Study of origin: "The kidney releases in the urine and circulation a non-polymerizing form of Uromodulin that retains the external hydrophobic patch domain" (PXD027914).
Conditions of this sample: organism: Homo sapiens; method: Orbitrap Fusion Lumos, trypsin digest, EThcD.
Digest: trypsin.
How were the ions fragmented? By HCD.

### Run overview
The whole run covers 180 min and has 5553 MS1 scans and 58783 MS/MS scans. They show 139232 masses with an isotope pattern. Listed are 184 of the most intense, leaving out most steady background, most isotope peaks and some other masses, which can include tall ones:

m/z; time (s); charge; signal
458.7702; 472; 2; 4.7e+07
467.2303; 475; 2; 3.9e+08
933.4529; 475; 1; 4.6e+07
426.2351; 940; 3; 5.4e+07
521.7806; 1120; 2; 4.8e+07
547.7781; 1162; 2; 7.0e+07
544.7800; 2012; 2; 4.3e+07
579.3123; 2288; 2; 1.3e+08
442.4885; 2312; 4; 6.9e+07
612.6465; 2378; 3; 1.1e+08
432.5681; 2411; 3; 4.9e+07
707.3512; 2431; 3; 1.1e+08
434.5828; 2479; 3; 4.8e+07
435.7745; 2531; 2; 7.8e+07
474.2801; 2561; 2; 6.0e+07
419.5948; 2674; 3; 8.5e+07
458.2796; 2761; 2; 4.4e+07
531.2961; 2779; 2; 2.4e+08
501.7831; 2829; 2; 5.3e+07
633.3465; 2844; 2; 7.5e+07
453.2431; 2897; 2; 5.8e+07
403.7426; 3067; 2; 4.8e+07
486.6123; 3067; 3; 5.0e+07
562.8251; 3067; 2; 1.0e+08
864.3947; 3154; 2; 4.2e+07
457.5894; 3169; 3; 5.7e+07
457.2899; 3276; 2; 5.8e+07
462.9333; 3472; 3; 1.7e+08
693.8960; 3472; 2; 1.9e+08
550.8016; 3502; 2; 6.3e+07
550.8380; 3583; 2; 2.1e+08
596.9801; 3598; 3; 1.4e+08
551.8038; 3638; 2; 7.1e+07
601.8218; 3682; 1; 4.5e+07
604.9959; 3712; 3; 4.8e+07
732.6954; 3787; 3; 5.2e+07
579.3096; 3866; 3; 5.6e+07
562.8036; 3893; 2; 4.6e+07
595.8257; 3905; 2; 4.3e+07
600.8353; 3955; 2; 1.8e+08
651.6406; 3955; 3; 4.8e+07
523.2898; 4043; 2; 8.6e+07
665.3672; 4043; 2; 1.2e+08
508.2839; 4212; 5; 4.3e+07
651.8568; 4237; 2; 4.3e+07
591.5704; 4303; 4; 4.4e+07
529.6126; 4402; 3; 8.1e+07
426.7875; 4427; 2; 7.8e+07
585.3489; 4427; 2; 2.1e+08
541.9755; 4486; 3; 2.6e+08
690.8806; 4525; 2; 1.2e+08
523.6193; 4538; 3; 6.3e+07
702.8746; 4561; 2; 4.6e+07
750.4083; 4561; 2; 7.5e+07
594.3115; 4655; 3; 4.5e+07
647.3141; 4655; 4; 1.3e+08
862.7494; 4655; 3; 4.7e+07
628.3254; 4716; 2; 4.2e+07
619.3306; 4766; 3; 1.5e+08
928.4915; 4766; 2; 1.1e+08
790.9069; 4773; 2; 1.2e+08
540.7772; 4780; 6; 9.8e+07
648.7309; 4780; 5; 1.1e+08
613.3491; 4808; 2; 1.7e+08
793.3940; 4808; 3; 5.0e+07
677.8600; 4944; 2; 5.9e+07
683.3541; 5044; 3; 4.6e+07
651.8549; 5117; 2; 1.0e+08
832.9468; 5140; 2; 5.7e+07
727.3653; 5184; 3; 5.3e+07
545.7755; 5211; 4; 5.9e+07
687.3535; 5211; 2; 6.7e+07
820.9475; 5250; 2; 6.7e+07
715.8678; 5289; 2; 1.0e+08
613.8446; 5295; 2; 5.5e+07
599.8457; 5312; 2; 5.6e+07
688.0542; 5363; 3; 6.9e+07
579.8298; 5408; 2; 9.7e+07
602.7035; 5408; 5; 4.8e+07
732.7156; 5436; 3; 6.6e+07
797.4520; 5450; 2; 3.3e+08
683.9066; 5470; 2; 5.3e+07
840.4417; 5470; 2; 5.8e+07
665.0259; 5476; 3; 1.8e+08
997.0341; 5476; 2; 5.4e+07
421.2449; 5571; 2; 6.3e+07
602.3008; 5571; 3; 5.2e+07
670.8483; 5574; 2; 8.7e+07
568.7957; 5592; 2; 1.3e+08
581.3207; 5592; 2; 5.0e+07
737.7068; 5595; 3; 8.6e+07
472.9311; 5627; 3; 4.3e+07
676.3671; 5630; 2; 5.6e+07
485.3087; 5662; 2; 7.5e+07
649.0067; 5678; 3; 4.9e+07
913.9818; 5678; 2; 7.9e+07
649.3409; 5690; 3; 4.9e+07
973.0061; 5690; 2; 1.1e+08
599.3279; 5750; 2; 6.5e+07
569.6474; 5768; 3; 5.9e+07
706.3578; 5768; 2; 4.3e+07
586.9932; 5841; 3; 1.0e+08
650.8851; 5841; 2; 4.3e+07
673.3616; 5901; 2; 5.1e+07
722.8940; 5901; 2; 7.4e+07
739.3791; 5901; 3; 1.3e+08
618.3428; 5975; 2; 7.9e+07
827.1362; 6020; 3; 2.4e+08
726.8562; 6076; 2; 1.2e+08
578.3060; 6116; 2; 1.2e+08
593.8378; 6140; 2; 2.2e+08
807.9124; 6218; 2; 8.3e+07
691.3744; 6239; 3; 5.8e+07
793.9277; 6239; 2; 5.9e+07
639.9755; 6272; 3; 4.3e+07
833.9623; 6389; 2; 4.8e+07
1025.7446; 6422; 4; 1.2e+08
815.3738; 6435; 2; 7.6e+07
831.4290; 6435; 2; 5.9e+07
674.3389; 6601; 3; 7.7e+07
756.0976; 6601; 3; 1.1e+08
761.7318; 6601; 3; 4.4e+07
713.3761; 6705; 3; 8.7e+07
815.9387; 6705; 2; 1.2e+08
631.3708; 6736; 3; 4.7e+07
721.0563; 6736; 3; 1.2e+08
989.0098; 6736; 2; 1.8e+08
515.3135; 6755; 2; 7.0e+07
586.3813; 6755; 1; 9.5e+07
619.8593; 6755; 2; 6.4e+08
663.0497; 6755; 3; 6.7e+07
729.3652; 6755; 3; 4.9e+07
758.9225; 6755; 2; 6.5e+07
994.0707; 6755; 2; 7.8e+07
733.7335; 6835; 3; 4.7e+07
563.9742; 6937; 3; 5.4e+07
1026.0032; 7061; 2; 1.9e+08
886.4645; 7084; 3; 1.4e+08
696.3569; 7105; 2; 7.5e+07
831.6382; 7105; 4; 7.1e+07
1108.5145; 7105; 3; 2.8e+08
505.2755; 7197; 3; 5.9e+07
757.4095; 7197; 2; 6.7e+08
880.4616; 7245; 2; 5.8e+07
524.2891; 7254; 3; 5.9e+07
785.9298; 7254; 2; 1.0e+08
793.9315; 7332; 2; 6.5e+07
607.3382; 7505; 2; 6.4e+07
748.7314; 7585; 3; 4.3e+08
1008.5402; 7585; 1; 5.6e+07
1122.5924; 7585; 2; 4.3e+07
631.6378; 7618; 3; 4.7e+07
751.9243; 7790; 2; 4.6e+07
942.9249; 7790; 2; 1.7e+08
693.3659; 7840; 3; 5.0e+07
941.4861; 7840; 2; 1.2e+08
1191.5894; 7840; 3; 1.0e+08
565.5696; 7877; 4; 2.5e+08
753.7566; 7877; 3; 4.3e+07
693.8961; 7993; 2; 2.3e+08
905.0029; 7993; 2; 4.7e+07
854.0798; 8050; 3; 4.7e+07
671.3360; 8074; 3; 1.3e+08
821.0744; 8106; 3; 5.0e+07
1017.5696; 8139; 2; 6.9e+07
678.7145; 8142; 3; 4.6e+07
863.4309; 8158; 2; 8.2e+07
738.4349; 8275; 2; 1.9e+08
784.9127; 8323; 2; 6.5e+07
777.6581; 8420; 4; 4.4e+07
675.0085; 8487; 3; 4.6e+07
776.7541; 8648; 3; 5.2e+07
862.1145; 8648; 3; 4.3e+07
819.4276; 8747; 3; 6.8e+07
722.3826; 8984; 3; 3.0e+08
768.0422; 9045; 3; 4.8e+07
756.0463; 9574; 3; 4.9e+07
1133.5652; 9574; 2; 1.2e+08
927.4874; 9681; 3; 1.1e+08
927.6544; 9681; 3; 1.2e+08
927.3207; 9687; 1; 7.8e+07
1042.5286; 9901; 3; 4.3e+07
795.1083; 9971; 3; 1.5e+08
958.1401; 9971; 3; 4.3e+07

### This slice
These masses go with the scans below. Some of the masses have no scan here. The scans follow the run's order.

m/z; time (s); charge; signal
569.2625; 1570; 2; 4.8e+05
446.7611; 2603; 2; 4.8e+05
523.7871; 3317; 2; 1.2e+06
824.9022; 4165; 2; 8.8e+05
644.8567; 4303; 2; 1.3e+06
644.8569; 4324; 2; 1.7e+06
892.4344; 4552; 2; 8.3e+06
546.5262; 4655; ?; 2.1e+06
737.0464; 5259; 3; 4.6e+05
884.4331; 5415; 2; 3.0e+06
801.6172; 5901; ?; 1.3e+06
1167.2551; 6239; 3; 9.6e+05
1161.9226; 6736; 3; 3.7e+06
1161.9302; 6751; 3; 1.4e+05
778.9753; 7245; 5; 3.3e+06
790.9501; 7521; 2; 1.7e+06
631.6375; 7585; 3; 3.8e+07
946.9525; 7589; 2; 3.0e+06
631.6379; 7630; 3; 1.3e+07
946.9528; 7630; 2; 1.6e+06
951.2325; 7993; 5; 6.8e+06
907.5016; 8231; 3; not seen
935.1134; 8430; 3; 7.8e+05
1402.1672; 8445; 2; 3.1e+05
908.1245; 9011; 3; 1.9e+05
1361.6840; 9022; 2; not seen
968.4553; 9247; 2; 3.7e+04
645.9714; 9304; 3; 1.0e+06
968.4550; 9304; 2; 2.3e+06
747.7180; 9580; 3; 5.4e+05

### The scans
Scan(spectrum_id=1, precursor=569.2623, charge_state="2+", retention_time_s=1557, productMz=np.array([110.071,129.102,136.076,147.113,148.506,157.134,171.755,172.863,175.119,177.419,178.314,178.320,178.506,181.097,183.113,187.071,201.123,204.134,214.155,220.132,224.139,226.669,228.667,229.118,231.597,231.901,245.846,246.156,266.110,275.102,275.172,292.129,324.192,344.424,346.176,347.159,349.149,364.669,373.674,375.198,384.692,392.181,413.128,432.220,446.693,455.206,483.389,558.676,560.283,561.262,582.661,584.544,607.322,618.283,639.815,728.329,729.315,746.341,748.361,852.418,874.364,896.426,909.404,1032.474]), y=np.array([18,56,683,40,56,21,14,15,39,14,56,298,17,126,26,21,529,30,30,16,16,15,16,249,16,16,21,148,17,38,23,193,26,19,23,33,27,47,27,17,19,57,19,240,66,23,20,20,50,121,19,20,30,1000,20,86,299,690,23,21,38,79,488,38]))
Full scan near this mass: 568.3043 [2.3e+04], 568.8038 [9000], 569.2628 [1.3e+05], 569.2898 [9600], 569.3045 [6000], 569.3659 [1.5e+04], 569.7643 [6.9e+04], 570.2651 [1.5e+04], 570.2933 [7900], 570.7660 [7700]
Fragment matches: y1 (175.119), y2 (246.156), y3 (375.198), y4 (432.220), y5 (561.262), y6 (618.283), y7 (746.341), y7++ (373.674), y8 (909.404), y8++ (455.206), b2 (229.118), b3 (392.181), y7-H2O (728.329), y7-NH3 (729.315), y7-H2O++ (364.669), y8-NH3++ (446.693), b8-H2O (874.364), a2 (201.123), int. GE (187.071), int. YQ (292.129), int. YQG (349.149), Y immonium (136.076)
Peptide call: DLYQGEGEAR
Probability: 0.99

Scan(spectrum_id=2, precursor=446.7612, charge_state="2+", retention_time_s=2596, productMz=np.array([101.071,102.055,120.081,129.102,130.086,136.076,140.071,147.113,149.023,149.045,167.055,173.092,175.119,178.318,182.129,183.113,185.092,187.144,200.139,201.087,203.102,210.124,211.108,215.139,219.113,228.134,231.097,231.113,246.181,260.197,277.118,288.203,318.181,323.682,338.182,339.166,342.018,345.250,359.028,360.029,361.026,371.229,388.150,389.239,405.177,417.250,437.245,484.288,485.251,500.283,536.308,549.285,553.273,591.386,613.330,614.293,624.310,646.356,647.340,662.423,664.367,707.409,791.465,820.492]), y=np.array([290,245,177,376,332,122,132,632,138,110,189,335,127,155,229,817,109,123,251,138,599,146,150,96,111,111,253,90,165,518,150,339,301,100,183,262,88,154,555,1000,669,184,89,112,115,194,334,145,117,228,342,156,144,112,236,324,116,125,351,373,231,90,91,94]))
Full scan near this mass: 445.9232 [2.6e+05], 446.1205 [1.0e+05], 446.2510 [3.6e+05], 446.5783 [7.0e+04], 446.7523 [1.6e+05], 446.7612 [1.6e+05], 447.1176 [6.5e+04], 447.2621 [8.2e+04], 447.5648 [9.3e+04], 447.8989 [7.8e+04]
Fragment matches: y1 (147.113), y2 (246.181), y3 (345.250), y5 (591.386), y6 (662.423), y7 (791.465), b2 (231.097), b6 (647.340), y1-H2O (129.102), y1-NH3 (130.086), a2 (203.102), int. AFV (318.181), int. AFVV (417.250), E immonium (102.055), F immonium (120.081)
Peptide call: TEAFVVVK
Probability: 0.99

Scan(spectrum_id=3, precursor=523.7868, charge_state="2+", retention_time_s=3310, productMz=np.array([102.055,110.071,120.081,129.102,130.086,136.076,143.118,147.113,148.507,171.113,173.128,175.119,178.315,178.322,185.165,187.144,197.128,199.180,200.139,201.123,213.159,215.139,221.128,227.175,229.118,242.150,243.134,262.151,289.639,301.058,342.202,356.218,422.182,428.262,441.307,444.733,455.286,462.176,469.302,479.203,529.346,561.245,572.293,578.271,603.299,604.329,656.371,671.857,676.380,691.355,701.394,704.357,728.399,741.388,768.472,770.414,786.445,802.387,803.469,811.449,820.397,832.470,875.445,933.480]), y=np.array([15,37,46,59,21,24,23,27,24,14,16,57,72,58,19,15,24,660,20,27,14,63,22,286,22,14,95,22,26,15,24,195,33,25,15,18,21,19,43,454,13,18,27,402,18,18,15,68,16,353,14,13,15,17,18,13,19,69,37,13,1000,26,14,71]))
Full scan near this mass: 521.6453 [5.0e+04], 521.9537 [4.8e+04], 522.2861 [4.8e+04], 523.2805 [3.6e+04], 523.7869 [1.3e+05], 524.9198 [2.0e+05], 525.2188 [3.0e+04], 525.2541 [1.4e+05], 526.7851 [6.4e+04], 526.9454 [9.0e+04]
Fragment matches: y1 (175.119), y2 (262.151), y3 (422.182), y4 (479.203), y5 (578.271), y5++ (289.639), y6 (691.355), y7 (820.397), y8 (933.480), b2 (227.175), b3 (356.218), b4 (469.302), y4-NH3 (462.176), y5-NH3 (561.245), y7-H2O (802.387), a2 (199.180), a4 (441.307), int. LV-CO (185.165), int. LV (213.159), int. IE-CO (215.139), int. IE (243.134), int. ELV (342.202), int. IELV (455.286), E immonium (102.055)
Peptide call: LIELVGC(cam)SR
Probability: 0.99

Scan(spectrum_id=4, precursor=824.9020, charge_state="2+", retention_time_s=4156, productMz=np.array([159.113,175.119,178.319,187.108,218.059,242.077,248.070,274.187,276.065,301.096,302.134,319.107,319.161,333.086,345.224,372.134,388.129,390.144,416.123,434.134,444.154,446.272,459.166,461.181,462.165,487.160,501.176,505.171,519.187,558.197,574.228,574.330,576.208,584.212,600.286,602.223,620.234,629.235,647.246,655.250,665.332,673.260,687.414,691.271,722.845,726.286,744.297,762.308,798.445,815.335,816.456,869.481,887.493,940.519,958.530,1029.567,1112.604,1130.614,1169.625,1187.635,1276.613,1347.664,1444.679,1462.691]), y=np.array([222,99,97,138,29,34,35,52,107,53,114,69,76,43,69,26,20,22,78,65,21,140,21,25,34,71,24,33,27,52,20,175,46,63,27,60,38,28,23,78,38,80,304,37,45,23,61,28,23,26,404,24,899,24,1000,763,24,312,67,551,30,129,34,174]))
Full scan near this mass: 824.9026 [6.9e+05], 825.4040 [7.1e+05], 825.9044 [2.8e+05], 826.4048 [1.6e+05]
Fragment matches: nothing assigned
Peptide call: no confident match

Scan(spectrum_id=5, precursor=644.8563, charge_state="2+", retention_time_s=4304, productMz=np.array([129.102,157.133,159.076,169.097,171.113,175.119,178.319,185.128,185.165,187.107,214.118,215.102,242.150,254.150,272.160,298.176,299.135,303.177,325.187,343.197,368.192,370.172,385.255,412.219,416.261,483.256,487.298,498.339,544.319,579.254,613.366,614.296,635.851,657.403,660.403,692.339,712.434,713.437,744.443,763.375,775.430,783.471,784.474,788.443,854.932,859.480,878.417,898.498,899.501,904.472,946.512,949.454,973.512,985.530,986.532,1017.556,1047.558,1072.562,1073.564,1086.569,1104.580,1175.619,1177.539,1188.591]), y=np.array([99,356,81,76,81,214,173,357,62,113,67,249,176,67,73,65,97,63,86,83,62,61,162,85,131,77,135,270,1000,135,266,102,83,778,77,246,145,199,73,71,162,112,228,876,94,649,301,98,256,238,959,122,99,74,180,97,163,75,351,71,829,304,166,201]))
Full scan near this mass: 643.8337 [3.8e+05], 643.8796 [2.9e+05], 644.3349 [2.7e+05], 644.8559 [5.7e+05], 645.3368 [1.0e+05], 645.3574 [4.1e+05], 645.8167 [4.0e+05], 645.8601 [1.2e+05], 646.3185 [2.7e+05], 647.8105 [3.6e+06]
Fragment matches: y1 (175.119), y2 (303.177), y3 (416.261), y4 (487.298), y5 (544.319), y6 (657.403), y7 (788.443), y8 (859.480), y9 (946.512), y10 (1047.558), y11 (1104.580), y12 (1175.619), b2 (185.128), b3 (242.150), b4 (343.197), b11 (986.532), y11-H2O (1086.569), b4-H2O (325.187), b5-H2O (412.219), b6-H2O (483.256), b7-H2O (614.296), a2 (157.133), p-H2O++ (635.851), int. GT (159.076), int. IG (171.113)
Peptide call: LAGTSAMIGALQR
Probability: 0.99
Probably co-isolated: VDSSDAVDLPIR/2 at m/z 643.84, with b2 (215.102), y3 (385.255), y4 (498.339), y5 (613.366), y6 (712.434), y7 (783.471), y8 (898.498), y9 (985.530), y10 (1072.562)

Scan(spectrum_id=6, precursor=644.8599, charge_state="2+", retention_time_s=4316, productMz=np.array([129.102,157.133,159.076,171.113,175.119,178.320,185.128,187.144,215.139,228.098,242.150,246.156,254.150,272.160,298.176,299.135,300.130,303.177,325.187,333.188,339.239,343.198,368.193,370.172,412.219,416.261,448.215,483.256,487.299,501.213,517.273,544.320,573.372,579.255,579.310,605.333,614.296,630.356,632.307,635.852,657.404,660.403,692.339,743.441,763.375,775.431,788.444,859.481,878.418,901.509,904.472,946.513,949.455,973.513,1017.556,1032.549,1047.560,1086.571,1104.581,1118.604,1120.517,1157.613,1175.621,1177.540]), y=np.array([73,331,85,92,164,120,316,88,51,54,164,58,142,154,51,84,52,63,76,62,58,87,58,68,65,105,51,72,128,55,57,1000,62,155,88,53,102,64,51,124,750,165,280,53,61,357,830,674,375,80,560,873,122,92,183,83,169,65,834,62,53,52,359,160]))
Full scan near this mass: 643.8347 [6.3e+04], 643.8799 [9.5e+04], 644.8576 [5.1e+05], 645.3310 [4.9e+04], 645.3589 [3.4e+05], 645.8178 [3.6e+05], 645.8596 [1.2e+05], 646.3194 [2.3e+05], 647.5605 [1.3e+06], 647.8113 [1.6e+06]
The same precursor as scan 5 and at about the same time. Shared peaks include scan 5's y5, y6, y7, y8, y9, y10, y11 and y12.
Fragment matches: y1 (175.119), y2 (303.177), y3 (416.261), y4 (487.299), y5 (544.320), y6 (657.404), y7 (788.444), y8 (859.481), y9 (946.513), y10 (1047.560), y11 (1104.581), y12 (1175.621), b2 (185.128), b3 (242.150), b4 (343.198), b7 (632.307), y11-H2O (1086.571), y12-H2O (1157.613), y12-H2O++ (579.310), b4-H2O (325.187), b5-H2O (412.219), b6-H2O (483.256), b7-H2O (614.296), a2 (157.133), p-H2O++ (635.852), int. GT (159.076)
Peptide call: LAGTSAMIGALQR
Probability: 0.90
Probably co-isolated: IGGNAWLMDSAR/2 at m/z 645.82, with b2 (171.113), y2 (246.156), y3 (333.188), y4 (448.215), y5 (579.255), y6 (692.339), y7 (878.418), y8 (949.455), y10 (1120.517), y11 (1177.540)

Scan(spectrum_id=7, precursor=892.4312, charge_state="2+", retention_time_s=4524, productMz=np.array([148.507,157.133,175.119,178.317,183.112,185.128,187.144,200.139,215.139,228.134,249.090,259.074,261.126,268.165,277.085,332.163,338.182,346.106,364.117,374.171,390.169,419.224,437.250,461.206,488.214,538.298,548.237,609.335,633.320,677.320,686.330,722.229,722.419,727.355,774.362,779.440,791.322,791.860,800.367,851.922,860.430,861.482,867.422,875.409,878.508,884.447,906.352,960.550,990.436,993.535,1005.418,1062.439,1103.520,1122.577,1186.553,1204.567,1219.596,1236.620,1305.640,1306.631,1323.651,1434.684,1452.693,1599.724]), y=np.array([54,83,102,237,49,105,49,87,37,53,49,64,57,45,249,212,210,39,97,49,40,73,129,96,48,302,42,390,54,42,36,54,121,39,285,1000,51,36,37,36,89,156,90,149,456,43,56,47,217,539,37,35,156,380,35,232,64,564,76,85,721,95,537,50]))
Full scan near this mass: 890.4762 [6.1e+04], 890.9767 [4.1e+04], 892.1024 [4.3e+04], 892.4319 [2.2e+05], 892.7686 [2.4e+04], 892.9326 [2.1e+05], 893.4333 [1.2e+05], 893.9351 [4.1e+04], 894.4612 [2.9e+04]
Fragment matches: y1 (175.119), y2 (338.182), y3 (437.250), y4 (538.298), y5 (609.335), y6 (722.419), y7 (779.440), y8 (878.508), y9 (993.535), y10 (1122.577), y11 (1236.620), y12 (1323.651), y13 (1452.693), y14 (1599.724), y14++ (800.367), b2 (185.128), b3 (332.163), b4 (461.206), b5 (548.237), b7 (791.322), b8 (906.352), b9 (1005.418), b10 (1062.439), y8-NH3 (861.482), y11-NH3 (1219.596), y12-H2O (1305.640), y12-NH3 (1306.631), y13-H2O (1434.684), y14-NH3++ (791.860), b3-CH4SO (268.165), a2 (157.133), p-CH4SO++ (860.430), int. M(ox)E-CO (249.090), int. M(ox)E-H2O (259.074), int. LM(ox) (261.126), int. M(ox)E (277.085), int. M(ox)ES-H2O (346.106), int. M(ox)ES (364.117), int. LM(ox)E (390.169)
Peptide call: ALM(ox)ESNEDVGLATVYR
Probability: 0.99
Probably co-isolated: QVDGVKQEPFENVTIDTPEESQGK/3 at m/z 892.10, with b2 (228.134), y4 (419.224), y7 (774.362), y8 (875.409), b8 (884.447), y9 (990.436), y10 (1103.520), y11 (1204.567)

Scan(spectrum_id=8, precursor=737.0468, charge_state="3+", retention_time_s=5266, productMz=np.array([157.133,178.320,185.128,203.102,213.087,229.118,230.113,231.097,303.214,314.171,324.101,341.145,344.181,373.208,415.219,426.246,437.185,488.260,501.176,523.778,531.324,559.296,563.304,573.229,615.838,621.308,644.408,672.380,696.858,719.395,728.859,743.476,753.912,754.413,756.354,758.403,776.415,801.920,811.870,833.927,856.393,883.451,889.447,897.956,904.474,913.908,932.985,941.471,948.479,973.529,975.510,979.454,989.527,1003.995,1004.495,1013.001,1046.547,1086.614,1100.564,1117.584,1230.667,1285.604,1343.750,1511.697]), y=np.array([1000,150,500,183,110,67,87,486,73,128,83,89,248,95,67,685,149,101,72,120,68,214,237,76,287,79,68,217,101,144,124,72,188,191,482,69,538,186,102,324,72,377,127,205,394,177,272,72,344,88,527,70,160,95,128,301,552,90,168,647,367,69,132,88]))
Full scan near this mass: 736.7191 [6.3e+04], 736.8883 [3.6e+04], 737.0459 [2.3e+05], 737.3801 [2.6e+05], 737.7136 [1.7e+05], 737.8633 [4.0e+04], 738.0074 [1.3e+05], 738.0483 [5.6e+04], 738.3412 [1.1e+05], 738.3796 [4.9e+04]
Fragment matches: y4 (426.246), y5 (563.304), y7 (719.395), y8 (776.415), y9 (904.474), y10 (975.510), y10++ (488.260), y11 (1046.547), y11++ (523.778), y12 (1117.584), y12++ (559.296), y13 (1230.667), y13++ (615.838), y14 (1343.750), y14++ (672.380), y15++ (753.912), y16++ (833.927), y17++ (897.956), y18++ (948.479), y19++ (1013.001), b2 (185.128), b3 (314.171), b4 (415.219), b8 (979.454), y12-NH3 (1100.564), y17-NH3++ (889.447), y19-H2O++ (1003.995), y19-NH3++ (1004.495), a2 (157.133), int. ET-CO (203.102), int. ET-H2O (213.087), int. TQ (230.113), int. ET (231.097), int. C(cam)Y (324.101), int. IET (344.181), int. C(cam)YL (437.185), y15++ 13C (754.413)
Peptide call: AIETQC(cam)YLLAAAQGGVHPGPR
Probability: 0.90
Lower-ranked matches: AIETQC(cam)YILAAAQGGVHPGPR, 0.10

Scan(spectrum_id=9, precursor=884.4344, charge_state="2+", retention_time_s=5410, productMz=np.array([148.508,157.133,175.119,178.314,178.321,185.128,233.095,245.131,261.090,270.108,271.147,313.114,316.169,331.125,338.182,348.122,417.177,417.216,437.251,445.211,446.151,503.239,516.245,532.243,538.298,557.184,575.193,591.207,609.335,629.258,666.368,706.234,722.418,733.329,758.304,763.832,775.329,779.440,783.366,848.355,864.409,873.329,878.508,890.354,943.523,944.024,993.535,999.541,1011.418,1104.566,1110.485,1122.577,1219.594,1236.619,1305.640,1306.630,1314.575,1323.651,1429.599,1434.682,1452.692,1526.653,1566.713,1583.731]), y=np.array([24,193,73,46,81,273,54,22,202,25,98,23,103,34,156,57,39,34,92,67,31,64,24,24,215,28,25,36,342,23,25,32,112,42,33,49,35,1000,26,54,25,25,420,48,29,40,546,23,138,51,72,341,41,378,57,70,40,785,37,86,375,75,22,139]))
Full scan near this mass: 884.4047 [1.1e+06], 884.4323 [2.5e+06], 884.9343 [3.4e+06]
Compared with scan 7, this peptide measures about 15.99 Da lighter. The peaks in common include scan 7's y6, y7, y8, y9, y10, y11, y12 and y13. Moved by the same mass: that scan's b3 to 316.169, b4 to 445.211, b5 to 532.243, b7 to 775.329, b8 to 890.354.
Fragment matches: y1 (175.119), y2 (338.182), y3 (437.251), y4 (538.298), y5 (609.335), y6 (722.418), y7 (779.440), y8 (878.508), y9 (993.535), y10 (1122.577), y11 (1236.619), y12 (1323.651), y13 (1452.692), y14 (1583.731), b2 (185.128), b3 (316.169), b4 (445.211), b5 (532.243), b7 (775.329), b8 (890.354), y10-H2O (1104.566), y11-NH3 (1219.594), y12-H2O (1305.640), y12-NH3 (1306.630), y13-H2O (1434.682), y14-NH3 (1566.713), y14-H2O++ (783.366), b6-NH3 (629.258), b7-NH3 (758.304), b8-NH3 (873.329), b13-NH3 (1314.575), a2 (157.133), a4 (417.216), int. ME-CO (233.095), int. LM (245.131), int. ME (261.090), int. ESN-H2O (313.114), int. ESN (331.125), int. MES (348.122), int. SNED (446.151)
Peptide call: ALMESNEDVGLATVYR
Probability: 0.99

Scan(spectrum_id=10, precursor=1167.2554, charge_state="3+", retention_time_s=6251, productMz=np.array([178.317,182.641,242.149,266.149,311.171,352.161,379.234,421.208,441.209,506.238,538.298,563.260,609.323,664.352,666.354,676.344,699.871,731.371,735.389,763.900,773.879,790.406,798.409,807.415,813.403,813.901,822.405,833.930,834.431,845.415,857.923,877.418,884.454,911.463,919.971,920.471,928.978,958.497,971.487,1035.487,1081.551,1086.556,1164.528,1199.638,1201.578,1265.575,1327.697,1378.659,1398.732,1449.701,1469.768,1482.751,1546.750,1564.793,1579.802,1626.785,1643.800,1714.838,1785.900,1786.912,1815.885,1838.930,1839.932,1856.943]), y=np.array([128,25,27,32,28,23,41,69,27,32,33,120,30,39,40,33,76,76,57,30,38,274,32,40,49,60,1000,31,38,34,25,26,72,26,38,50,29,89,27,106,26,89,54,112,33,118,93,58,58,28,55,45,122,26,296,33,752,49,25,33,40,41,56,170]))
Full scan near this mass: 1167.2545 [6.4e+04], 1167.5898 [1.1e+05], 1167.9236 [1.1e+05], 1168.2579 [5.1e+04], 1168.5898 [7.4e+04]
Fragment matches: y4 (506.238), y5 (563.260), y6 (676.344), y8 (877.418), y10 (1035.487), y11 (1164.528), y12 (1265.575), y13 (1378.659), y14 (1449.701), y15 (1546.750), y15++ (773.879), y16 (1643.800), y16++ (822.405), y17 (1714.838), y17++ (857.923), y18 (1815.885), b3 (421.208), b6 (731.371), b7 (845.415), b8 (958.497), b9 (1086.556), b10 (1199.638), b11 (1327.697), b11++ (664.352), b12 (1398.732), b12++ (699.871), b13 (1469.768), b13++ (735.389), b14++ (763.900), b15++ (807.415), b17 (1785.900), b18 (1856.943), b18++ (928.978), y10-CH4SO (971.487), y12-CH4SO (1201.578), y16-CH4SO (1579.802), y16-NH3 (1626.785), y16-CH4SO++ (790.406), y16-H2O++ (813.403), y30-H2O++ (1482.751), b15-H2O++ (798.409), b16-H2O++ (833.930), b17-H2O++ (884.454), b18-H2O (1838.930), b18-NH3 (1839.932), b18-H2O++ (919.971), b18-NH3++ (920.471), int. IQ (242.149), int. APP (266.149), int. PNV (311.171), int. PPAL (379.234), int. PNVNI (538.298), int. PPALTE (609.323), int. PNVNIQ (666.354), y16-H2O++ 13C (813.901), b16-H2O++ 13C (834.431), b17 13C (1786.912)
Peptide call: KEYPNVNIQIQAAGSATAPPALTEGTSNLGPM(ox)SR
Probability: 0.99

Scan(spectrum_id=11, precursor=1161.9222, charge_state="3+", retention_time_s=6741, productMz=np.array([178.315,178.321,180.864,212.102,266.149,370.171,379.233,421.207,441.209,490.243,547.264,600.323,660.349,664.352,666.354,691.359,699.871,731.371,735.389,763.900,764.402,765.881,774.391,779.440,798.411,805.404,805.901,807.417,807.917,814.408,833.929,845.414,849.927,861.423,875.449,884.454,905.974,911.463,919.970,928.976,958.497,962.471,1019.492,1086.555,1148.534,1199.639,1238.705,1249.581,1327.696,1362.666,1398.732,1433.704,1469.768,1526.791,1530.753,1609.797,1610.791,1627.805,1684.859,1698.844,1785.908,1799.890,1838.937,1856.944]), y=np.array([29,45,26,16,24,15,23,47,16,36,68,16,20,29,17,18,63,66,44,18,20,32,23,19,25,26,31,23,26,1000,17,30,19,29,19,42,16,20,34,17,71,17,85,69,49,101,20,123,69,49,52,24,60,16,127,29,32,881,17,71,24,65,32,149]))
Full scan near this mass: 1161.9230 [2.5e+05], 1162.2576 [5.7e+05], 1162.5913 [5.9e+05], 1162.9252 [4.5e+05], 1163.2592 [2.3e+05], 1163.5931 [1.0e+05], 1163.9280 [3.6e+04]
Against scan 10, the neutral mass is about 16.00 Da lighter. Recurring here: that scan's b12++, b13, b13++, b14++, b15++, b17, b18 and b18++. Shifted by that mass: that scan's y4 to 490.243, y5 to 547.264, y6 to 660.349, y8 to 861.423, y10 to 1019.492.
Fragment matches: y4 (490.243), y5 (547.264), y6 (660.349), y7 (774.391), y8 (861.423), y9 (962.471), y10 (1019.492), y11 (1148.534), y12 (1249.581), y13 (1362.666), y14 (1433.704), y15 (1530.753), y15++ (765.881), y16 (1627.805), y16++ (814.408), y17 (1698.844), y17++ (849.927), y18 (1799.890), b3 (421.207), b6 (731.371), b7 (845.414), b8 (958.497), b9 (1086.555), b10 (1199.639), b10++ (600.323), b11 (1327.696), b11++ (664.352), b12 (1398.732), b12++ (699.871), b13 (1469.768), b13++ (735.389), b14 (1526.791), b14++ (763.900), b15++ (807.417), b16 (1684.859), b17 (1785.908), b18 (1856.944), b18++ (928.976), y16-H2O (1609.797), y16-NH3 (1610.791), y16-H2O++ (805.404), y16-NH3++ (805.901), b12-NH3++ (691.359), b15-H2O++ (798.411), b16-H2O++ (833.929), b17-H2O++ (884.454), b18-H2O (1838.937), b18-H2O++ (919.970), int. PN (212.102), int. APP (266.149), int. PPAL (379.233), int. PNVNIQ (666.354), b14++ 13C (764.402), b15++ 13C (807.917)
Peptide call: KEYPNVNIQIQAAGSATAPPALTEGTSNLGPMSR
Probability: 0.99

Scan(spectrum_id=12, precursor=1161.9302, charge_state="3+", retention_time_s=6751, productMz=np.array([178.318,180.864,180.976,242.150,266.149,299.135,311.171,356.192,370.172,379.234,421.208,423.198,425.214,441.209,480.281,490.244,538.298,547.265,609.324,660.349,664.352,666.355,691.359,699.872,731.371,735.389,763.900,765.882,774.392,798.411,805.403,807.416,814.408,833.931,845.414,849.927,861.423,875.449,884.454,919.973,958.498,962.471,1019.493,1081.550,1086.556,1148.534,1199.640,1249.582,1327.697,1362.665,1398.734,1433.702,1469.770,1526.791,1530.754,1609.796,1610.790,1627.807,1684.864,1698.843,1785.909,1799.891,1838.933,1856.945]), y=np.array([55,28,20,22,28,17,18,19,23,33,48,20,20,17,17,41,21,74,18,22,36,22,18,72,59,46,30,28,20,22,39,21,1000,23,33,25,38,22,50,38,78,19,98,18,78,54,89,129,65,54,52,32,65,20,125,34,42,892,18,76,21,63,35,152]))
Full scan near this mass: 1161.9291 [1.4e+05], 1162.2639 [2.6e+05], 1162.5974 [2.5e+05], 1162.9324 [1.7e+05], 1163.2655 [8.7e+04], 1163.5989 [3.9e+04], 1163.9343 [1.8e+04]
Same precursor as scan 11 and at about the same time. Recurring here: scan 11's y14, y15, y15++, y16, y16++, y17, y17++ and y18.
Fragment matches: y4 (490.244), y5 (547.265), y6 (660.349), y7 (774.392), y8 (861.423), y9 (962.471), y10 (1019.493), y11 (1148.534), y12 (1249.582), y13 (1362.665), y14 (1433.702), y15 (1530.754), y15++ (765.882), y16 (1627.807), y16++ (814.408), y17 (1698.843), y17++ (849.927), y18 (1799.891), b3 (421.208), b6 (731.371), b7 (845.414), b8 (958.498), b9 (1086.556), b10 (1199.640), b11 (1327.697), b11++ (664.352), b12 (1398.734), b12++ (699.872), b13 (1469.770), b13++ (735.389), b14 (1526.791), b14++ (763.900), b15++ (807.416), b16 (1684.864), b17 (1785.909), b18 (1856.945), y16-H2O (1609.796), y16-NH3 (1610.790), y16-H2O++ (805.403), b12-NH3++ (691.359), b15-H2O++ (798.411), b16-H2O++ (833.931), b17-H2O++ (884.454), b18-H2O (1838.933), b18-H2O++ (919.973), int. IQ (242.150), int. APP (266.149), int. PNV (311.171), int. NIQ (356.192), int. PPAL (379.234), int. PNVN (425.214), int. PPALT (480.281), int. PNVNI (538.298), int. PPALTE (609.324), int. PNVNIQ (666.355)
Peptide call: KEYPNVNIQIQAAGSATAPPALTEGTSNLGPMSR
Probability: 0.90

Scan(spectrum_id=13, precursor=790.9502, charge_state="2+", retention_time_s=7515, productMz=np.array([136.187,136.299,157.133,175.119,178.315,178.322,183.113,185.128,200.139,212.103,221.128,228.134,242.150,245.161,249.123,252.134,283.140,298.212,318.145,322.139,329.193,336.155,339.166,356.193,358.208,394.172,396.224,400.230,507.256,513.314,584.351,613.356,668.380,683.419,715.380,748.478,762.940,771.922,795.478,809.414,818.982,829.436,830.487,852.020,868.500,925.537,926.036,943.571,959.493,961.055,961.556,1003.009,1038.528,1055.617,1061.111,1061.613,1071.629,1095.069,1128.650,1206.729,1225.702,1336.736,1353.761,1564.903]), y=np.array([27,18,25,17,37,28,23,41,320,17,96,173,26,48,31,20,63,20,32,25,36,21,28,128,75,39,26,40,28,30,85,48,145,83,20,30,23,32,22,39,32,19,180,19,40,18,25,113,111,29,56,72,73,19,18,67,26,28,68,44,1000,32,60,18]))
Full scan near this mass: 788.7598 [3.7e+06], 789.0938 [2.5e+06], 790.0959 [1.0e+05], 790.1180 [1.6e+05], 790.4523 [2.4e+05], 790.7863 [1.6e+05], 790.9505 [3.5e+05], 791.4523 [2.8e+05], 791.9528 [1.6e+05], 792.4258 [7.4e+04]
Fragment matches: y1 (175.119), y3 (329.193), y4 (400.230), y5 (513.314), y6 (584.351), y7 (683.419), y8 (830.487), y9 (943.571), y10 (1071.629), y11 (1128.650), y12 (1225.702), y12++ (613.356), y13 (1353.761), b2 (228.134), b3 (356.193), y13-NH3 (1336.736), b3-NH3 (339.166), a2 (200.139), int. AL-CO (157.133), int. AL (185.128), int. IQ (242.150), int. QPG (283.140), int. IQPG (396.224)
Peptide call: NIQPGQLFVALAGPR
Probability: 0.99

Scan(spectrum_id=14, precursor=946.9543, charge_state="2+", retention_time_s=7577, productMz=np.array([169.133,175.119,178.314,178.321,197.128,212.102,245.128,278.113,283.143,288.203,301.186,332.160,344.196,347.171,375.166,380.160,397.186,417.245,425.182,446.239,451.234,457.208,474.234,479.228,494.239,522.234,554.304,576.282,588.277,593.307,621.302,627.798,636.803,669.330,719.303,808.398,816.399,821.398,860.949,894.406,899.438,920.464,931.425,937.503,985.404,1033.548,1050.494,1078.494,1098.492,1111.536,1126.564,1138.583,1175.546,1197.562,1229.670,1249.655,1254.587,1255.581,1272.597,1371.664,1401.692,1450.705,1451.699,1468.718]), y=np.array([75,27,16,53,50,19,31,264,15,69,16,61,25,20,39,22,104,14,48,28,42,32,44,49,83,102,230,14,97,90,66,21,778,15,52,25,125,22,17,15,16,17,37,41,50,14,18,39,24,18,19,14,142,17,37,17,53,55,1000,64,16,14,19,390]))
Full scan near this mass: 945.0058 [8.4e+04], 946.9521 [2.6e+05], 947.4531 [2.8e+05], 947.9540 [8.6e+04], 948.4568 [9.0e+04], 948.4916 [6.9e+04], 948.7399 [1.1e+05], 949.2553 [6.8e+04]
Fragment matches: y1 (175.119), y2 (288.203), y3 (417.245), y4 (554.304), y5 (669.330), y6 (816.399), y7 (931.425), y8 (1078.494), y9 (1175.546), y9++ (588.277), y10 (1272.597), y10++ (636.803), y11 (1371.664), y12 (1468.718), y13++ (808.398), b3 (278.113), b4 (425.182), b5 (522.234), b6 (621.302), y10-H2O (1254.587), y10-NH3 (1255.581), y10-H2O++ (627.798), y12-H2O (1450.705), y12-NH3 (1451.699), a4 (397.186), a5 (494.239), a6 (593.307), int. PV-CO (169.133), int. PV (197.128), int. FP (245.128), int. FPV (344.196), int. PPFD (457.208), int. PPFDFD (719.303)
Peptide call: GGYFPVPPFDFDHEIR
Probability: 0.99

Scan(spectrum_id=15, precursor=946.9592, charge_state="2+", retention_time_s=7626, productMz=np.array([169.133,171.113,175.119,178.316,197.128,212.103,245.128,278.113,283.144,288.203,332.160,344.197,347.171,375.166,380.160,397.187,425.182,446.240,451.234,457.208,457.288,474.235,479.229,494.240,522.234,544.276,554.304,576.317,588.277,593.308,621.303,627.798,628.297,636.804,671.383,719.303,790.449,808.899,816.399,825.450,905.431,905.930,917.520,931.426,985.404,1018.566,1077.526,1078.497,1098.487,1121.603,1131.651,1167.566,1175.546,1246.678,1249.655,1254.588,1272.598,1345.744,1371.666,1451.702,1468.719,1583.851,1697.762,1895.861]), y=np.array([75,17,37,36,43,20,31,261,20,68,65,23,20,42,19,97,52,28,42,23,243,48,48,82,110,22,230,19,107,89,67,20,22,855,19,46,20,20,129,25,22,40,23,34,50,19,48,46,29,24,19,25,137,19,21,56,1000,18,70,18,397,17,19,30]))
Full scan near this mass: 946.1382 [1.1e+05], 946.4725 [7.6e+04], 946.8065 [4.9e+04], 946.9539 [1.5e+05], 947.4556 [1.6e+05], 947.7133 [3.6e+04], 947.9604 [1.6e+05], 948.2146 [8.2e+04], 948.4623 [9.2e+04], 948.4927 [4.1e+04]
The same precursor as scan 14. The peaks in common include that scan's y7, y8, y9, y9++, y10, y10++, y11 and y12.
Fragment matches: y1 (175.119), y2 (288.203), y4 (554.304), y6 (816.399), y7 (931.426), y8 (1078.497), y9 (1175.546), y9++ (588.277), y10 (1272.598), y10++ (636.804), y11 (1371.666), y12 (1468.719), b3 (278.113), b4 (425.182), b5 (522.234), b6 (621.303), y10-H2O (1254.588), y10-H2O++ (627.798), y10-NH3++ (628.297), y12-NH3 (1451.702), a4 (397.187), a5 (494.240), a6 (593.308), int. PV-CO (169.133), int. PV (197.128), int. FP (245.128), int. FPV (344.197), int. PPFD (457.208), int. PPFDFD (719.303)
Peptide call: GGYFPVPPFDFDHEIR
Probability: 0.90

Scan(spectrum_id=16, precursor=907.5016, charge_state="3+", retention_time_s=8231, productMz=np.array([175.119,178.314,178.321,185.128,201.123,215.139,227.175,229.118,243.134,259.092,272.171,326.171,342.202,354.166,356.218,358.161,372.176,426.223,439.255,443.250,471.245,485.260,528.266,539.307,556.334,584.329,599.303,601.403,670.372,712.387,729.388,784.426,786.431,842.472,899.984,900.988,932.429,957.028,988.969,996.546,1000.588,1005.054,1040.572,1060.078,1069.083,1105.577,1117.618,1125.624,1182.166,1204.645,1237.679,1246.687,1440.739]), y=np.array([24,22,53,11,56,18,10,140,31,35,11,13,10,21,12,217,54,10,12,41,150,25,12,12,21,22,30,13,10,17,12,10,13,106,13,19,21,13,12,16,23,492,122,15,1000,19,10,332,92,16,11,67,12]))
Fragment matches: y1 (175.119), y5 (601.403), y8 (1000.588), y13++ (729.388), y15++ (842.472), y16++ (899.984), y18++ (1005.054), y19++ (1040.572), y20++ (1069.083), y21++ (1125.624), y22++ (1182.166), y23++ (1246.687), b2 (229.118), b3 (358.161), b4 (471.245), b5 (584.329), b7 (712.387), y13-NH3 (1440.739), y18-NH3++ (996.546), y20-H2O++ (1060.078), y23-H2O++ (1237.679), a2 (201.123), a4 (443.250), a5 (556.334), int. TI (215.139), int. LI (227.175), int. EL (243.134), int. EE (259.092), int. PID (326.171), int. IDI (342.202), int. EEL-H2O (354.166), int. ELI (356.218), int. EEL (372.176), int. PIDI (439.255), int. EELI (485.260)
Peptide call: VEELIGAPIDIISTGPDRNETIVLR
Probability: 0.99

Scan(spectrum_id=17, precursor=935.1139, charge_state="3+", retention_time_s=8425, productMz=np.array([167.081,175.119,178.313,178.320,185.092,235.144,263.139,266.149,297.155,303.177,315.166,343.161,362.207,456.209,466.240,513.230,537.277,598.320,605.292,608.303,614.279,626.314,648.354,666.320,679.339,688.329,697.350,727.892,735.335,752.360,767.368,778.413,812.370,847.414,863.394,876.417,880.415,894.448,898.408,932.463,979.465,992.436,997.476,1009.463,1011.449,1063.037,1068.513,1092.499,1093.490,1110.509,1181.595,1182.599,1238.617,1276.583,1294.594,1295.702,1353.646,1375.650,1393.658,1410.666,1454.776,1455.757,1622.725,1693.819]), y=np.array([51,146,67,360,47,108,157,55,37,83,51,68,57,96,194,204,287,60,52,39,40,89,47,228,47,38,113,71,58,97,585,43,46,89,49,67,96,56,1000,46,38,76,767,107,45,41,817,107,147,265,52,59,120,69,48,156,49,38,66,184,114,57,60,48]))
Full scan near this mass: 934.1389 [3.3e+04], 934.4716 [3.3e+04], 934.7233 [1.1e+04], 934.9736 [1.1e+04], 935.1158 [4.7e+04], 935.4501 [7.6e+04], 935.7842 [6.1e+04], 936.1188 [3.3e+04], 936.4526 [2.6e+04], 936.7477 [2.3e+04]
Fragment matches: y1 (175.119), y2 (303.177), y3 (466.240), y4 (537.277), y5 (666.320), y6 (767.368), y7 (898.408), y8 (997.476), y9 (1068.513), y10 (1181.595), y11 (1238.617), y12 (1353.646), y13 (1410.666), y16 (1693.819), y16++ (847.414), b2 (263.139), b3 (362.207), b5 (605.292), b6 (752.360), b7 (880.415), b8 (1009.463), b9 (1110.509), b11 (1294.594), b12 (1393.658), b15 (1622.725), y8-H2O (979.465), b6-NH3 (735.335), b7-NH3 (863.394), b8-NH3 (992.436), b9-H2O (1092.499), b9-NH3 (1093.490), b11-H2O (1276.583), b12-H2O (1375.650), a2 (235.144), int. PS-H2O (167.081), int. PS (185.092), int. VEN (343.161), int. QETP (456.209), int. PSVGDG (513.230), y10 13C (1182.599)
Peptide call: YVVENFQETPSVGDGLAVMTEAYQR
Probability: 0.99

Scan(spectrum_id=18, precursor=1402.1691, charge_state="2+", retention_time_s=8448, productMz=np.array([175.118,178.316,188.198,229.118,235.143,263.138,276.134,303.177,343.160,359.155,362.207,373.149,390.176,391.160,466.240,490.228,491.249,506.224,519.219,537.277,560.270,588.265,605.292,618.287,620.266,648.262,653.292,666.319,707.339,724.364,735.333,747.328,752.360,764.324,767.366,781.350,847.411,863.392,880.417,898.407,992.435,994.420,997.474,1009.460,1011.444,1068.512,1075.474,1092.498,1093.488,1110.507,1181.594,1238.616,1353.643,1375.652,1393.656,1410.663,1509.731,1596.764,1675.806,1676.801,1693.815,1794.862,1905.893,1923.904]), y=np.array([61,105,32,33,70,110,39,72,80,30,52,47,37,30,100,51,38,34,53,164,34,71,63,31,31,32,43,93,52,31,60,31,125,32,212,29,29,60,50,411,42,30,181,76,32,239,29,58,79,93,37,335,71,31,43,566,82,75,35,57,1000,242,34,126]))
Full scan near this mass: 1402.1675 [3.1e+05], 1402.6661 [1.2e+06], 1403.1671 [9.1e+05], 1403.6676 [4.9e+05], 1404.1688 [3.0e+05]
The same neutral mass as scan 17, at another charge and at about the same time. Shared peaks include scan 17's y8, y9, y10, y11, y12, y13, y16 and y16++.
Fragment matches: y1 (175.118), y2 (303.177), y3 (466.240), y4 (537.277), y5 (666.319), y6 (767.366), y7 (898.407), y8 (997.474), y9 (1068.512), y10 (1181.594), y11 (1238.616), y12 (1353.643), y13 (1410.663), y14 (1509.731), y15 (1596.764), y16 (1693.815), y16++ (847.411), y17 (1794.862), y18 (1923.904), b2 (263.138), b3 (362.207), b4 (491.249), b5 (605.292), b6 (752.360), b7 (880.417), b8 (1009.460), b9 (1110.507), b12 (1393.656), y16-H2O (1675.806), y16-NH3 (1676.801), b5-NH3 (588.265), b6-NH3 (735.333), b7-NH3 (863.392), b8-NH3 (992.435), b9-H2O (1092.498), b9-NH3 (1093.488), b12-H2O (1375.652), a2 (235.143), a6 (724.364), int. VE (229.118), int. FQ (276.134), int. VEN (343.160), int. QET (359.155), int. ENF-H2O (373.149), int. NFQ (390.176), int. ENF (391.160), int. VENF (490.228), int. FQET (506.224), int. ENFQ (519.219)
Peptide call: YVVENFQETPSVGDGLAVMTEAYQR
Probability: 0.99

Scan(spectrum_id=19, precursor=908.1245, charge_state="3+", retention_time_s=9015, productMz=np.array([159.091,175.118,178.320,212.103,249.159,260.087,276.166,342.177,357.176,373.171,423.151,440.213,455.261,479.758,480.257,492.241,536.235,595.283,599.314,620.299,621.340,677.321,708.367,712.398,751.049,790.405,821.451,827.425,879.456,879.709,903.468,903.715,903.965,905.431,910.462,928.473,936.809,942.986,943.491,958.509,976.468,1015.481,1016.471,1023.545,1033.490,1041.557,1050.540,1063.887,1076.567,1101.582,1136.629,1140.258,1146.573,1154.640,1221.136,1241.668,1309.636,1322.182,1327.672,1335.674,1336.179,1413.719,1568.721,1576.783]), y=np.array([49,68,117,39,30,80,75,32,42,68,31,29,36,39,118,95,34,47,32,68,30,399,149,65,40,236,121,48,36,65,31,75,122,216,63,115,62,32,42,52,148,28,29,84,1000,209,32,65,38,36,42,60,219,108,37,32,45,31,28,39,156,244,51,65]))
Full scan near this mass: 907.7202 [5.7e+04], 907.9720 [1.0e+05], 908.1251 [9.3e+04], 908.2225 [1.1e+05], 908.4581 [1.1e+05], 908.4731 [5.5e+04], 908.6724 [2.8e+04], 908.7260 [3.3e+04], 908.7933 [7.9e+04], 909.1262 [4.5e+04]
Fragment matches: y1 (175.118), y2 (276.166), y4 (492.241), y5 (620.299), y6 (677.321), y7 (790.405), y8 (905.431), y9 (976.468), y10 (1033.490), y11 (1146.573), y12 (1309.636), y15 (1568.721), b6 (455.261), b8 (599.314), b9 (712.398), b10 (827.425), b11 (928.473), b12 (1041.557), b13 (1154.640), b14 (1241.668), b16 (1413.719), b17 (1576.783), y10-H2O (1015.481), y10-NH3 (1016.471), b11-H2O (910.462), b12-H2O (1023.545), b13-H2O (1136.629), int. SGD (260.087), int. IGAD (357.176), int. SGID (373.171), int. SGDY (423.151)
Peptide call: IGAGGVSGIDTLLSGDYIGADIGQSETR
Probability: 0.99

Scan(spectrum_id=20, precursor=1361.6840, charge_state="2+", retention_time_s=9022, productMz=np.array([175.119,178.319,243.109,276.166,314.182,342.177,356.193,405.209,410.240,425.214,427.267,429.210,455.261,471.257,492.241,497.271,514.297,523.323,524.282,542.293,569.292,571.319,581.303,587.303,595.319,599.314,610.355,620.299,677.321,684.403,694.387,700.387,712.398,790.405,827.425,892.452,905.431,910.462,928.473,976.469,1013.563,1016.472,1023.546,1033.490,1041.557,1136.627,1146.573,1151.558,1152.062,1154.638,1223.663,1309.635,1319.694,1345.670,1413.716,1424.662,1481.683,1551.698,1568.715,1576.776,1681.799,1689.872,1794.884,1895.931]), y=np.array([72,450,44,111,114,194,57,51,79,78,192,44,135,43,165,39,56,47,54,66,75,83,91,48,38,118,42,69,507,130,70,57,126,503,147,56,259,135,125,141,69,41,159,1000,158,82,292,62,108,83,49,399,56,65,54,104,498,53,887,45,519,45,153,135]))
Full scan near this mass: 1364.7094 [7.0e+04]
Same neutral mass as scan 19, in a different charge state and at about the same time. Shared peaks include scan 19's y6, y7, y8, y9, y10, y11, y12 and y15.
Fragment matches: y1 (175.119), y2 (276.166), y3 (405.209), y4 (492.241), y5 (620.299), y6 (677.321), y7 (790.405), y8 (905.431), y9 (976.469), y10 (1033.490), y11 (1146.573), y12 (1309.635), y13 (1424.662), y14 (1481.683), y15 (1568.715), y16 (1681.799), y17 (1794.884), y18 (1895.931), b5 (356.193), b6 (455.261), b7 (542.293), b8 (599.314), b9 (712.398), b10 (827.425), b11 (928.473), b12 (1041.557), b13 (1154.638), b16 (1413.716), b17 (1576.776), b18 (1689.872), y10-NH3 (1016.472), y15-NH3 (1551.698), b7-H2O (524.282), b8-H2O (581.303), b9-H2O (694.387), b11-H2O (910.462), b12-H2O (1023.546), b13-H2O (1136.627), b14-H2O (1223.663), a6 (427.267), a7 (514.297), a8 (571.319), a9 (684.403), a12 (1013.563), int. GAGG (243.109)
Peptide call: IGAGGVSGIDTLLSGDYIGADIGQSETR
Probability: 0.99

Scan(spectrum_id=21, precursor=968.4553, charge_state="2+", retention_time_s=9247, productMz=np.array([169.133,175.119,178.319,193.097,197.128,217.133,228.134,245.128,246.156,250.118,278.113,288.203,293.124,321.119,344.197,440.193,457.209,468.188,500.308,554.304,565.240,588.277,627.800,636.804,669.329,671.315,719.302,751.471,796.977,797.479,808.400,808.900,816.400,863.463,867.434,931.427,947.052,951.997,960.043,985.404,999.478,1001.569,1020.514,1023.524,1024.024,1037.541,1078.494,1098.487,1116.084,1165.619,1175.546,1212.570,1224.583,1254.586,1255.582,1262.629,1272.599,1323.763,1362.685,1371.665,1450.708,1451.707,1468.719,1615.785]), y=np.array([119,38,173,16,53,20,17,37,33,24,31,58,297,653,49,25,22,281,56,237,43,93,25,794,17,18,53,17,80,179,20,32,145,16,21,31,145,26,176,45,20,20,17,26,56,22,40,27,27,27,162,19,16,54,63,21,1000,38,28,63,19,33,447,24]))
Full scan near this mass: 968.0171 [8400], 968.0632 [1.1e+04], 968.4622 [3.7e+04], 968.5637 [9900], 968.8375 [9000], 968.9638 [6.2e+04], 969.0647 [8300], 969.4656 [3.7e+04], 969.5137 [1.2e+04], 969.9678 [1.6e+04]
Compared with scan 15, this peptide measures about 42.99 Da heavier. Recurring here: scan 15's y7, y8, y9, y9++, y10, y10++, y11 and y12. Moved by the same mass: that scan's b5 to 565.240.
Fragment matches: y1 (175.119), y2 (288.203), y4 (554.304), y5 (669.329), y6 (816.400), y7 (931.427), y8 (1078.494), y9 (1175.546), y9++ (588.277), y10 (1272.599), y10++ (636.804), y11 (1371.665), y12 (1468.719), y13 (1615.785), y13++ (808.400), b3 (321.119), b4 (468.188), b5 (565.240), y10-H2O (1254.586), y10-NH3 (1255.582), y10-H2O++ (627.800), y12-H2O (1450.708), y12-NH3 (1451.707), a3 (293.124), a4 (440.193), int. PV-CO (169.133), int. PV (197.128), int. FP-CO (217.133), int. FP (245.128), int. FPV (344.197), int. PPFD (457.209), int. PPFDFD (719.302), y13++ 13C (808.900)
Peptide call: (carb)-GGYFPVPPFDFDHEIR
Probability: 0.90

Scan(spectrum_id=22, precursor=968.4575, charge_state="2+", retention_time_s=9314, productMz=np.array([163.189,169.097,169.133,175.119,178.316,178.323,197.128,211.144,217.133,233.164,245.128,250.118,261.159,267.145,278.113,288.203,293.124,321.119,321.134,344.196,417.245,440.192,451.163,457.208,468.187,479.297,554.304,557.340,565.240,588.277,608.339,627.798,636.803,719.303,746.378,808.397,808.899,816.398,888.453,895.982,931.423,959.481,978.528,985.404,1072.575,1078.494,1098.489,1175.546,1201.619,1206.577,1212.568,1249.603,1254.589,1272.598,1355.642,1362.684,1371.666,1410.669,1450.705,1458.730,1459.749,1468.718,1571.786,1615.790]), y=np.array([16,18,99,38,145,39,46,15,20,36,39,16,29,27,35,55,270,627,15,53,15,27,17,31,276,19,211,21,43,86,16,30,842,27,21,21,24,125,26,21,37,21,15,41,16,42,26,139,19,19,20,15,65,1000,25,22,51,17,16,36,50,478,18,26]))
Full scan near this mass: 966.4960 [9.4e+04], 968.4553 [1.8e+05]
Same precursor as scan 21. The peaks in common include scan 21's y9, y9++, y10, y10++, y11, y12, y13 and y13++.
Fragment matches: y1 (175.119), y2 (288.203), y3 (417.245), y4 (554.304), y6 (816.398), y7 (931.423), y8 (1078.494), y9 (1175.546), y9++ (588.277), y10 (1272.598), y10++ (636.803), y11 (1371.666), y12 (1468.718), y13 (1615.790), y13++ (808.397), b3 (321.119), b4 (468.187), b5 (565.240), y10-H2O (1254.589), y10-H2O++ (627.798), y12-H2O (1450.705), a3 (293.124), a4 (440.192), int. PV-CO (169.133), int. PV (197.128), int. FP-CO (217.133), int. FP (245.128), int. FPV (344.196), int. PPFD (457.208), int. PPFDFD (719.303), y13++ 13C (808.899)
Peptide call: (carb)-GGYFPVPPFDFDHEIR
Probability: 0.90

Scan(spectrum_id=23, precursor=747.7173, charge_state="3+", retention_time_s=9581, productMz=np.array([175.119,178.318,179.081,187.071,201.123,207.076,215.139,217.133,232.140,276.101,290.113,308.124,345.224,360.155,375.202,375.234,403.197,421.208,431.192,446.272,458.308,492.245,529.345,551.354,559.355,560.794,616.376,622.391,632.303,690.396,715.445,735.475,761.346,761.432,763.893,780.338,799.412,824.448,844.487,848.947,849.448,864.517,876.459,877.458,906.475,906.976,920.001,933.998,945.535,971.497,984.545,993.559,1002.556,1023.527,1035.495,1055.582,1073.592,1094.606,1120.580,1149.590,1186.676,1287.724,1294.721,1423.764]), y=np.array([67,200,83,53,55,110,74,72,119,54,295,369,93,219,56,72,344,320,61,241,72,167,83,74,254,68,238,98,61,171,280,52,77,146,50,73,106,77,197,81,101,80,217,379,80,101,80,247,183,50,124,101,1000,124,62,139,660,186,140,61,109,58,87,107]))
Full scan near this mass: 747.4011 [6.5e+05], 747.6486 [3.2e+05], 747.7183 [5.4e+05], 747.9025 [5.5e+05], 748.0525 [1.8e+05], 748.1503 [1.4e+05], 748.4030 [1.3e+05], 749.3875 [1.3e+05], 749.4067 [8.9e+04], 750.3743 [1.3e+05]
Fragment matches: nothing assigned
Peptide call: no confident match
A peptide near this m/z would explain some peaks: ADLEM(ox)QIESLTEELAYLKK/3 at m/z 747.39, with b2 (187.071), y4 (551.354), y5 (622.391), y6 (735.475), y7 (864.517), y8 (993.559), y9 (1094.606), y11 (1294.721), y12 (1423.764)

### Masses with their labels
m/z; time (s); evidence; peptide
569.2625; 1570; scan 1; DLYQGEGEAR
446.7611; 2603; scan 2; TEAFVVVK
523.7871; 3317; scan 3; LIELVGC(cam)SR
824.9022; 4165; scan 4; no label
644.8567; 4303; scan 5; LAGTSAMIGALQR
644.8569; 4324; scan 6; LAGTSAMIGALQR
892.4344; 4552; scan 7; ALM(ox)ESNEDVGLATVYR
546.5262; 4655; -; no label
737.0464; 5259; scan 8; AIETQC(cam)YLLAAAQGGVHPGPR
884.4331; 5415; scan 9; ALMESNEDVGLATVYR
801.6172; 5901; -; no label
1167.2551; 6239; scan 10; KEYPNVNIQIQAAGSATAPPALTEGTSNLGPM(ox)SR
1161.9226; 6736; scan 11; KEYPNVNIQIQAAGSATAPPALTEGTSNLGPMSR
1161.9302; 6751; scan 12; KEYPNVNIQIQAAGSATAPPALTEGTSNLGPMSR
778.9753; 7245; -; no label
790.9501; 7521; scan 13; NIQPGQLFVALAGPR
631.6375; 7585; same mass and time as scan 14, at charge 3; GGYFPVPPFDFDHEIR
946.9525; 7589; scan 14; GGYFPVPPFDFDHEIR
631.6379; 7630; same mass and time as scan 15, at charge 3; GGYFPVPPFDFDHEIR
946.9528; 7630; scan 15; GGYFPVPPFDFDHEIR
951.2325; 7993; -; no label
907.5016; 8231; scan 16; VEELIGAPIDIISTGPDRNETIVLR
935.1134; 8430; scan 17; YVVENFQETPSVGDGLAVMTEAYQR
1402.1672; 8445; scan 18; YVVENFQETPSVGDGLAVMTEAYQR
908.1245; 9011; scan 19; IGAGGVSGIDTLLSGDYIGADIGQSETR
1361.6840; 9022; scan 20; IGAGGVSGIDTLLSGDYIGADIGQSETR
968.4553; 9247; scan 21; (carb)-GGYFPVPPFDFDHEIR
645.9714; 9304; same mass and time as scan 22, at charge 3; (carb)-GGYFPVPPFDFDHEIR
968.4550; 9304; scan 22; (carb)-GGYFPVPPFDFDHEIR
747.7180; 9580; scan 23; no label